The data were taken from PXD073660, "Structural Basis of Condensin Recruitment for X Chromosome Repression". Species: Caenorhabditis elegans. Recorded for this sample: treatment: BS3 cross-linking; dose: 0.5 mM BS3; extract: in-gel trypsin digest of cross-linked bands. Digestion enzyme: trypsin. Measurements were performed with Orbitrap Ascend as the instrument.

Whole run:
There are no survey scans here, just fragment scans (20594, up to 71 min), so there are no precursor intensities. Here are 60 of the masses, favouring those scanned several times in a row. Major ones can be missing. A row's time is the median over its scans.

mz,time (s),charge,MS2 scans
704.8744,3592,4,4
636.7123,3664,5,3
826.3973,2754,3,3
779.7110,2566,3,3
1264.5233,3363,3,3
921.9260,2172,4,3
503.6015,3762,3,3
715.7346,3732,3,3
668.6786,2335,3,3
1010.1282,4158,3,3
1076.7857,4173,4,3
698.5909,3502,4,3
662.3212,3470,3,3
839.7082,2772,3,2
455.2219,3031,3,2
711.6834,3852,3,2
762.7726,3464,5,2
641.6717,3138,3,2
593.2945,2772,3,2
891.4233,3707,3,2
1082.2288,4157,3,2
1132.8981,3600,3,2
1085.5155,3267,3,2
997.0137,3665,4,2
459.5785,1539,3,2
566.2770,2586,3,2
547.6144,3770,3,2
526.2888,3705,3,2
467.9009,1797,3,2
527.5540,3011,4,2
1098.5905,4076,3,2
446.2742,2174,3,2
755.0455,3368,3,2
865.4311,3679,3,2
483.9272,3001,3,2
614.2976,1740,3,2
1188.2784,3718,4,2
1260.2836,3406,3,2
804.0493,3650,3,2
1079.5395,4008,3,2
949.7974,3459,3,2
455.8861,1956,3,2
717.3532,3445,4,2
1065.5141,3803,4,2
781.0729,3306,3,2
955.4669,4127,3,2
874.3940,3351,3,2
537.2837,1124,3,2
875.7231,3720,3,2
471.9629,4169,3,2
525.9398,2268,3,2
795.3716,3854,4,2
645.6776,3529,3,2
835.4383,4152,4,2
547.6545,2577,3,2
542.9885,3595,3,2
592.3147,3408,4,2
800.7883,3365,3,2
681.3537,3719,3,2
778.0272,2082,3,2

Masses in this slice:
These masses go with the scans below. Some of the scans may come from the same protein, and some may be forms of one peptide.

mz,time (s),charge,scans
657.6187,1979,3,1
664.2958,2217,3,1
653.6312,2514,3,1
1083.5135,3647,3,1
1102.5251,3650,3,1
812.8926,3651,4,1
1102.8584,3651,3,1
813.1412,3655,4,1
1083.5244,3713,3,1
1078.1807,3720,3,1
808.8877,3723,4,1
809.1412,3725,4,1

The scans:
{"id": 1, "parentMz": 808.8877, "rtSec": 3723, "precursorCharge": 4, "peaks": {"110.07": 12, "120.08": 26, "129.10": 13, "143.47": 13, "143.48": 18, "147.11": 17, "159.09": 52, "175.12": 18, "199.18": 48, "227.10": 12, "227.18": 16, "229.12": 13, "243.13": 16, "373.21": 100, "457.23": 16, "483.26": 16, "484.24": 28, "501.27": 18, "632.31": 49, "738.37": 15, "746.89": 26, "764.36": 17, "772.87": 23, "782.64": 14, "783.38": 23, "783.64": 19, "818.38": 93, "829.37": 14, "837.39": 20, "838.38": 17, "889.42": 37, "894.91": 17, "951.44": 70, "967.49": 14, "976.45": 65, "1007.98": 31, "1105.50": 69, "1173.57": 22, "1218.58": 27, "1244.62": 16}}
Peptide call: IIDDLENKTMADNAELDIIESAWMQPEK (99%)
Protein: Chromosome condensation protein dpy-27 (dpy-27, P48996)
Identified fragments:
  129.10 y1-18
  147.11 y1
  159.09 imm(W)
  199.18 a2
  227.10 internal PE
  227.18 b2
  229.12 internal ID
  243.13 internal LE
  373.21 y3
  457.23 b4
  483.26 y4-18
  484.24 y4-17
  501.27 y4
  632.31 y5
  764.36 b14-17^2
  772.87 b14^2
  818.38 y6
  837.39 b15^2
  889.42 y7
  951.44 b17^2
  976.45 y8
  1007.98 b18^2
  1105.50 y9
  1173.57 b10
  1218.58 y10
  1244.62 b11

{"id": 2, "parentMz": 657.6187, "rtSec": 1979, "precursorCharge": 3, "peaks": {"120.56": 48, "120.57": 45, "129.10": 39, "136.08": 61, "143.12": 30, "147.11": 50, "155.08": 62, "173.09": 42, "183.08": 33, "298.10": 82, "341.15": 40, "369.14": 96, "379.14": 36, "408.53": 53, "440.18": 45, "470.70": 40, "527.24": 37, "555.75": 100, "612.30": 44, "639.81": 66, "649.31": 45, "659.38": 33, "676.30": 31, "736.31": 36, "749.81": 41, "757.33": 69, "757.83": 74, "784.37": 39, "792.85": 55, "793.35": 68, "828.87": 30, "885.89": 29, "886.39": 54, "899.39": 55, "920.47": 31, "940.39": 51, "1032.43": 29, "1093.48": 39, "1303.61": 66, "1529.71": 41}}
Peptide call: EADAAYQTTVDNYNM[+15.9949]VK with a sodium ion in place of a proton (+21.982 Da) (unlocalised) (40%); alternatively something else (60%)
Protein: Chromosome condensation protein dpy-27 (dpy-27, P48996), if the peptide is right
Identified fragments:
  129.10 y1-18
  136.08 imm(Y)
  147.11 y1
  173.09 a2
  183.08 b2-18
  298.10 b3-18
  369.14 b4-18
  440.18 b5-18
  757.33 y12^2
  757.83 y12^2 isotope
  784.37 y6
  792.85 y13^2
  793.35 y13^2 isotope
  885.89 y15^2
  886.39 y15^2 isotope

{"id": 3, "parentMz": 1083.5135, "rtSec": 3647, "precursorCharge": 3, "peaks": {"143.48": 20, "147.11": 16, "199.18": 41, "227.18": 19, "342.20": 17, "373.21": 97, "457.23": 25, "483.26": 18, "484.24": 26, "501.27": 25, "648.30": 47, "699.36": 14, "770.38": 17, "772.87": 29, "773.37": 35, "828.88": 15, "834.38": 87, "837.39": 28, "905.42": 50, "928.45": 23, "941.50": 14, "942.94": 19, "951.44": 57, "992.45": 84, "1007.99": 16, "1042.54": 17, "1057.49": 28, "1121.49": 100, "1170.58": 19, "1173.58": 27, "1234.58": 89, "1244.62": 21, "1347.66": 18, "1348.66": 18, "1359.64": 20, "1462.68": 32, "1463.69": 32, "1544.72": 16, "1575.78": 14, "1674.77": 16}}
Compared with scan 1, this peptide measures about 16.00 Da heavier. Recurring here: scan 1's b11, b14^2, b15^2, b17^2, b18^2, y1, y3 and y4. Shifted by that mass: that scan's y5 to 648.30, y6 to 834.38, y7 to 905.42, y8 to 992.45, y9 to 1121.49.
Peptide call: IIDDLENKTMADNAELDIIESAWM[+15.9949]QPEK (99%)
Protein: Chromosome condensation protein dpy-27 (dpy-27, P48996)
Identified fragments:
  147.11 y1
  199.18 a2
  227.18 b2
  342.20 b3
  373.21 y3
  457.23 b4
  483.26 y4-18
  484.24 y4-17
  501.27 y4
  648.30 y5
  699.36 b6
  770.38 y6-64
  772.87 b14^2
  773.37 b14^2 isotope
  828.88 b15-17^2
  834.38 y6
  837.39 b15^2
  905.42 y7
  928.45 y8-64
  941.50 b8
  951.44 b17^2
  992.45 y8
  1007.99 b18^2
  1042.54 b9
  1057.49 y9-64
  1121.49 y9
  1170.58 y10-64
  1173.58 b10
  1234.58 y10
  1244.62 b11
  1347.66 y11
  1348.66 y11 isotope
  1359.64 b12
  1462.68 y12
  1463.69 y12 isotope
  1544.72 b14
  1575.78 y13

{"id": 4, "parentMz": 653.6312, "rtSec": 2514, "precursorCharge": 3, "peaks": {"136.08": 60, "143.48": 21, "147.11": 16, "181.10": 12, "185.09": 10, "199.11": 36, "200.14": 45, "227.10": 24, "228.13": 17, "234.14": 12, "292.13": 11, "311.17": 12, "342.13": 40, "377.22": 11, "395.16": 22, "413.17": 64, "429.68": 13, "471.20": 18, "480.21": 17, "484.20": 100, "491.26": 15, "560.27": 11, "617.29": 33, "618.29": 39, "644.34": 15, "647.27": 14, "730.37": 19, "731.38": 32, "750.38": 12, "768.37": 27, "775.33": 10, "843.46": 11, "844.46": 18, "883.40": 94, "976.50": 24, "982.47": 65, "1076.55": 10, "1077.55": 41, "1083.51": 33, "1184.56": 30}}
Peptide call: [+26.0157]-EADAAYQTTVDNYNMVK (90%)
Protein: Chromosome condensation protein dpy-27 (dpy-27, P48996)
Identified fragments:
  136.08 imm(Y)
  147.11 y1
  199.11 a2
  227.10 b2
  292.13 internal YQ
  342.13 b3
  377.22 y3
  395.16 b4-18
  413.17 b4
  484.20 b5
  491.26 y4
  647.27 b6
  768.37 y6
  775.33 b7
  883.40 y7
  982.47 y8
  1083.51 y9
  1184.56 y10

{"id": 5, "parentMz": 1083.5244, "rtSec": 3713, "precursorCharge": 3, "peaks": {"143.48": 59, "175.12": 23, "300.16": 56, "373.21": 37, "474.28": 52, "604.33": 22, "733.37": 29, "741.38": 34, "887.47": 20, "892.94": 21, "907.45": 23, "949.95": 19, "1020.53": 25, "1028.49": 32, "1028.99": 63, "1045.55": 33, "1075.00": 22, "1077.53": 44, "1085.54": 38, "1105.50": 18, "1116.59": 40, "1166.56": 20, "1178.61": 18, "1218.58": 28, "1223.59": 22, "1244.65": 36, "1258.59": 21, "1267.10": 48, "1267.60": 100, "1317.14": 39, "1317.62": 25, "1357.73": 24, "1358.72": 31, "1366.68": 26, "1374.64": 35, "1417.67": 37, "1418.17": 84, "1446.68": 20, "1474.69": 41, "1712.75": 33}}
Relative to scan 1, this peptide measures about 16.03 Da heavier. Shared peaks include scan 1's y3, y9 and y10.
Peptide call: IIDDLENKTM[+15.9949]ADNAELDIIESAWMQPEK (60%); alternatively something else (40%)
Protein: Chromosome condensation protein dpy-27 (dpy-27, P48996), if the peptide is right
Identified fragments:
  373.21 y3
  1105.50 y9
  1218.58 y10
  1374.64 b24^2
  1446.68 y12

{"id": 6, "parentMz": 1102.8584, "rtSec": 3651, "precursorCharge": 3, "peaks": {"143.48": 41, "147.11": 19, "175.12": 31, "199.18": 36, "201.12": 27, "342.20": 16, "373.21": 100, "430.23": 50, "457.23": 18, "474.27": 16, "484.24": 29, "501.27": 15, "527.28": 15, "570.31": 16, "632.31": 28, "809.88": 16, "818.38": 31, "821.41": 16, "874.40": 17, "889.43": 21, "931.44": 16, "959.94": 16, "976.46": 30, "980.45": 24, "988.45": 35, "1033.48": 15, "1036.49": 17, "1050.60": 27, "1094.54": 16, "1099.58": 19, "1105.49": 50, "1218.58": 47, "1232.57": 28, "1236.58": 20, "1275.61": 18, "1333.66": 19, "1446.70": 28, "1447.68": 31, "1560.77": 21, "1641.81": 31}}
Peptide call: IIDDLENK[+58.0055]TM[+15.9949]ADNAELDIIESAWMQPEK (35%); alternatively something else (65%)
Protein: Chromosome condensation protein dpy-27 (dpy-27, P48996), if the peptide is right
Identified fragments:
  147.11 y1
  199.18 a2
  342.20 b3
  373.21 y3
  457.23 b4
  484.24 y4-17
  501.27 y4
  570.31 b5
  632.31 y5
  809.88 b14^2
  818.38 y6
  874.40 b15^2
  889.43 y7
  976.46 y8
  988.45 b17^2
  1105.49 y9
  1218.58 y10
  1236.58 b22-17^2
  1446.70 y12

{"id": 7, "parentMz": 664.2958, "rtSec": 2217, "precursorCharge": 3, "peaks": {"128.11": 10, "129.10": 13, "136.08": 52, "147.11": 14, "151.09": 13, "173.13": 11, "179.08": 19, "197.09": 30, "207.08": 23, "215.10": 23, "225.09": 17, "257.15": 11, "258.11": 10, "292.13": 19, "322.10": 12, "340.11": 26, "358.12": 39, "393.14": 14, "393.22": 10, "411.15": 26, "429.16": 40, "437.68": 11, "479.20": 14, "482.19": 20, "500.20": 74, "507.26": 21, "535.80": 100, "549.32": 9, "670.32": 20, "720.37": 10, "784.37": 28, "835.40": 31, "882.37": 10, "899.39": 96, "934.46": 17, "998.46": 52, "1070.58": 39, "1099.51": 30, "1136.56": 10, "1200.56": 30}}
Peptide call: [+42.0106]-EADAAYQTTVDNYNM[+15.9949]VK (85%); alternatively something else (15%)
Protein: Chromosome condensation protein dpy-27 (dpy-27, P48996)
Identified fragments:
  129.10 y1-18
  136.08 imm(Y)
  147.11 y1
  215.10 a2
  225.09 b2-18
  258.11 internal ADA
  292.13 internal YQ
  340.11 b3-18
  358.12 b3
  393.14 internal DNY
  393.22 y3
  411.15 b4-18
  429.16 b4
  482.19 b5-18
  500.20 b5
  507.26 y4
  670.32 y5
  720.37 y6-64
  784.37 y6
  835.40 y7-64
  882.37 y7-17
  899.39 y7
  934.46 y8-64
  998.46 y8
  1099.51 y9
  1136.56 y10-64
  1200.56 y10

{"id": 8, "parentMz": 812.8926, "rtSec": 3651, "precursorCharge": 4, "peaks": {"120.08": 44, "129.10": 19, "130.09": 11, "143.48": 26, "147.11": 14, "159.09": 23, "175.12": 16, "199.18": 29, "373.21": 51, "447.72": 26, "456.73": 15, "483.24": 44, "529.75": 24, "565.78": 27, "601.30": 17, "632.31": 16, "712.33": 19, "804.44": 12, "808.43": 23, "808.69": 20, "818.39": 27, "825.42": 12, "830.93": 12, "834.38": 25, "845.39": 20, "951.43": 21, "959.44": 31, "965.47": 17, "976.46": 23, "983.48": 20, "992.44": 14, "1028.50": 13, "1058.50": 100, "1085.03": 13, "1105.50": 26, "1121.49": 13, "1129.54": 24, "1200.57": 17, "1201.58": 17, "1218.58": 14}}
Against scan 1, this peptide measures about 16.02 Da heavier. Recurring here: scan 1's y1, y3, y5, y6, y8, y9 and y10. Moved by the same mass, divided by the ion's charge: scan 1's b15^2 to 845.39, b17^2 to 959.44.
Peptide call: IIDDLENKTM[+15.9949]ADNAELDIIESAWMQPEK (90%)
Protein: Chromosome condensation protein dpy-27 (dpy-27, P48996)
Identified fragments:
  129.10 y1-18
  130.09 y1-17
  147.11 y1
  159.09 imm(W)
  199.18 a2
  373.21 y3
  632.31 y5
  818.39 y6
  845.39 b15^2
  959.44 b17^2
  976.46 y8
  1105.50 y9
  1200.57 y10-18
  1201.58 y10-18 isotope
  1218.58 y10

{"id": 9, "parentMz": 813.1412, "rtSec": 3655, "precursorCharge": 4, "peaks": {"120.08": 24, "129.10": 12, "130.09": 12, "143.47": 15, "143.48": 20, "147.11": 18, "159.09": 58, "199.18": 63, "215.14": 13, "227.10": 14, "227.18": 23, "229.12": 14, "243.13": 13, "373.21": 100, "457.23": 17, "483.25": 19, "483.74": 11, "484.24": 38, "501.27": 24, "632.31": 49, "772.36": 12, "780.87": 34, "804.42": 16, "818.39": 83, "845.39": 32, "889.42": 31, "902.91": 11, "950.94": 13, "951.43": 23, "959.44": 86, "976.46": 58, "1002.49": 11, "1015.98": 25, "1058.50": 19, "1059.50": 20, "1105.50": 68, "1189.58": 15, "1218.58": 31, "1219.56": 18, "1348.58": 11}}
Peptide call: IIDDLENKTM[+15.9949]ADNAELDIIESAWMQPEK isolated at M+1 (99%)
Protein: Chromosome condensation protein dpy-27 (dpy-27, P48996)
Identified fragments:
  129.10 y1-18
  130.09 y1-17
  147.11 y1
  159.09 imm(W)
  199.18 a2
  215.14 internal LE-28
  227.10 internal PE
  227.18 b2
  229.12 internal ID
  243.13 internal LE
  373.21 y3
  457.23 b4
  483.25 y4-18
  484.24 y4-17
  501.27 y4
  632.31 y5
  772.36 b14-17^2
  780.87 b14^2
  818.39 y6
  845.39 b15^2
  889.42 y7
  950.94 b17-17^2
  959.44 b17^2
  976.46 y8
  1015.98 b18^2
  1105.50 y9
  1189.58 b10
  1218.58 y10

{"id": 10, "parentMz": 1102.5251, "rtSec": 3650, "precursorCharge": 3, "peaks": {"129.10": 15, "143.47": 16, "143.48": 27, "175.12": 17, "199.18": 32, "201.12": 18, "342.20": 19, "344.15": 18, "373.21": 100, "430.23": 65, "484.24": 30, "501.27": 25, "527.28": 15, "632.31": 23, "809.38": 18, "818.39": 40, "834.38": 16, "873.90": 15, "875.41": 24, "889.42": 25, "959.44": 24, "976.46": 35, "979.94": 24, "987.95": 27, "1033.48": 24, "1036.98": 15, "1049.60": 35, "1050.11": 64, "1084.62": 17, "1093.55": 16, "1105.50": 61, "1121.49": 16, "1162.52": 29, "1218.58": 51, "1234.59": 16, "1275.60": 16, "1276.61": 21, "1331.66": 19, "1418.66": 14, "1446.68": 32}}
Peptide call: IIDD[+57.0215]LENKTM[+15.9949]ADNAELDIIESAWMQPEK (25%); alternatively IIDDLE[+57.0215]NKTM[+15.9949]ADNAELDIIESAWMQPEK (25%); alternatively IIDDLENK[+57.0215]TM[+15.9949]ADNAELDIIESAWMQPEK (15%); alternatively IIDDLENKTM[+15.9949]AD[+57.0215]NAELDIIESAWMQPEK (5%); alternatively something else (30%)
Protein: Chromosome condensation protein dpy-27 (dpy-27, P48996), if the peptide is right
Identified fragments (best match):
  129.10 y1-18
  199.18 a2
  342.20 b3
  373.21 y3
  484.24 y4-17
  501.27 y4
  632.31 y5
  809.38 b14^2
  818.39 y6
  873.90 b15^2
  889.42 y7
  959.44 y8-17
  976.46 y8
  987.95 b17^2
  1105.50 y9
  1218.58 y10
  1275.60 y22^2
  1331.66 y11
  1446.68 y12

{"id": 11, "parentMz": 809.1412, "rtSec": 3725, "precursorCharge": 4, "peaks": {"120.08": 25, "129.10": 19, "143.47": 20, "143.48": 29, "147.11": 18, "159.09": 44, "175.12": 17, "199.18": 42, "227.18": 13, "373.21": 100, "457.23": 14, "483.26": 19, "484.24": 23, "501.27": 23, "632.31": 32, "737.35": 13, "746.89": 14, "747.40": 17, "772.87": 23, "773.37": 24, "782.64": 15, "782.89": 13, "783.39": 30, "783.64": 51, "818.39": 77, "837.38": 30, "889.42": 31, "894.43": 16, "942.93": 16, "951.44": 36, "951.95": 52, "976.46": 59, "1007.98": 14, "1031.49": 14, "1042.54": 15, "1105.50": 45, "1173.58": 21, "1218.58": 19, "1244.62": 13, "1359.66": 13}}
Peptide call: IIDDLENKTMADNAELDIIESAWMQPEK isolated at M+1 (99%)
Protein: Chromosome condensation protein dpy-27 (dpy-27, P48996)
Identified fragments:
  129.10 y1-18
  147.11 y1
  159.09 imm(W)
  199.18 a2
  227.18 b2
  373.21 y3
  457.23 b4
  483.26 y4-18
  484.24 y4-17
  501.27 y4
  632.31 y5
  737.35 b13^2
  772.87 b14^2
  773.37 b14^2 isotope
  818.39 y6
  837.38 b15^2
  889.42 y7
  942.93 b17-17^2
  951.44 b17^2
  951.95 b17^2 isotope
  976.46 y8
  1007.98 b18^2
  1042.54 b9
  1105.50 y9
  1173.58 b10
  1218.58 y10
  1244.62 b11
  1359.66 b12

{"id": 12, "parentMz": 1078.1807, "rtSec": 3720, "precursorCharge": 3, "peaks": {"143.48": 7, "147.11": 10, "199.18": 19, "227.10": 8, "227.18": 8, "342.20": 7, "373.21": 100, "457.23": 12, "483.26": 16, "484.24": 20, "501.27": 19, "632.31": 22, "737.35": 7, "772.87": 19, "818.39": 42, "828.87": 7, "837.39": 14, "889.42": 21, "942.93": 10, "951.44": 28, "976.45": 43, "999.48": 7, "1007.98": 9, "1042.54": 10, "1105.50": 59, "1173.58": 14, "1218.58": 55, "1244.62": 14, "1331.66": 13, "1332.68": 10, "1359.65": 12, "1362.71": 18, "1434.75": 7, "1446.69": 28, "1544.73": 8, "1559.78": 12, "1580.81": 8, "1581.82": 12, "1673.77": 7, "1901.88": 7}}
Same neutral mass as scan 1, at another charge and at about the same time. The peaks in common include that scan's y3, y4, y5, y6, y7, y8, y9 and y10.
Peptide call: IIDDLENKTMADNAELDIIESAWMQPEK (99%)
Protein: Chromosome condensation protein dpy-27 (dpy-27, P48996)
Identified fragments:
  147.11 y1
  199.18 a2
  227.10 internal PE
  227.18 b2
  342.20 b3
  373.21 y3
  457.23 b4
  483.26 y4-18
  484.24 y4-17
  501.27 y4
  632.31 y5
  737.35 b13^2
  772.87 b14^2
  818.39 y6
  828.87 b15-17^2
  837.39 b15^2
  889.42 y7
  942.93 b17-17^2
  951.44 b17^2
  976.45 y8
  999.48 b18-17^2
  1007.98 b18^2
  1042.54 b9
  1105.50 y9
  1173.58 b10
  1218.58 y10
  1244.62 b11
  1331.66 y11
  1359.65 b12
  1446.69 y12
  1544.73 b14
  1559.78 y13
  1673.77 b15
  1901.88 b17

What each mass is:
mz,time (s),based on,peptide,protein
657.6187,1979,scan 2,"EADAAYQTTVDNYNM[+15.9949]VK plus a sodium ion in place of a proton (+21.982 Da), site not determined (only a guess)","dpy-27, if the peptide is right"
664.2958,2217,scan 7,[+42.0106]-EADAAYQTTVDNYNM[+15.9949]VK,dpy-27
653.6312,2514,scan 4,[+26.0157]-EADAAYQTTVDNYNMVK,dpy-27
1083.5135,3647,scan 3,IIDDLENKTMADNAELDIIESAWM[+15.9949]QPEK,dpy-27
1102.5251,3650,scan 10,IIDD[+57.0215]LENKTM[+15.9949]ADNAELDIIESAWMQPEK (only a guess),"dpy-27, if the peptide is right"
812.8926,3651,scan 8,IIDDLENKTM[+15.9949]ADNAELDIIESAWMQPEK,dpy-27
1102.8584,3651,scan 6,IIDDLENK[+58.0055]TM[+15.9949]ADNAELDIIESAWMQPEK (only a guess),"dpy-27, if the peptide is right"
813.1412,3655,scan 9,IIDDLENKTM[+15.9949]ADNAELDIIESAWMQPEK isolated at M+1,dpy-27
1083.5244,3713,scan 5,IIDDLENKTM[+15.9949]ADNAELDIIESAWMQPEK (uncertain),"dpy-27, if the peptide is right"
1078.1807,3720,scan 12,IIDDLENKTMADNAELDIIESAWMQPEK,dpy-27
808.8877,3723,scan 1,IIDDLENKTMADNAELDIIESAWMQPEK,dpy-27
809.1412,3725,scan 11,IIDDLENKTMADNAELDIIESAWMQPEK isolated at M+1,dpy-27

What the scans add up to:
- Scans 1, 3, 4, 7, 8, 9, 11 and 12: 2 peptides of Chromosome condensation protein dpy-27 (dpy-27, P48996). These scans cover residues 1012-1028 and 1037-1064 of its 1469 residues. Scans 2, 5, 6 and 10 may belong here too.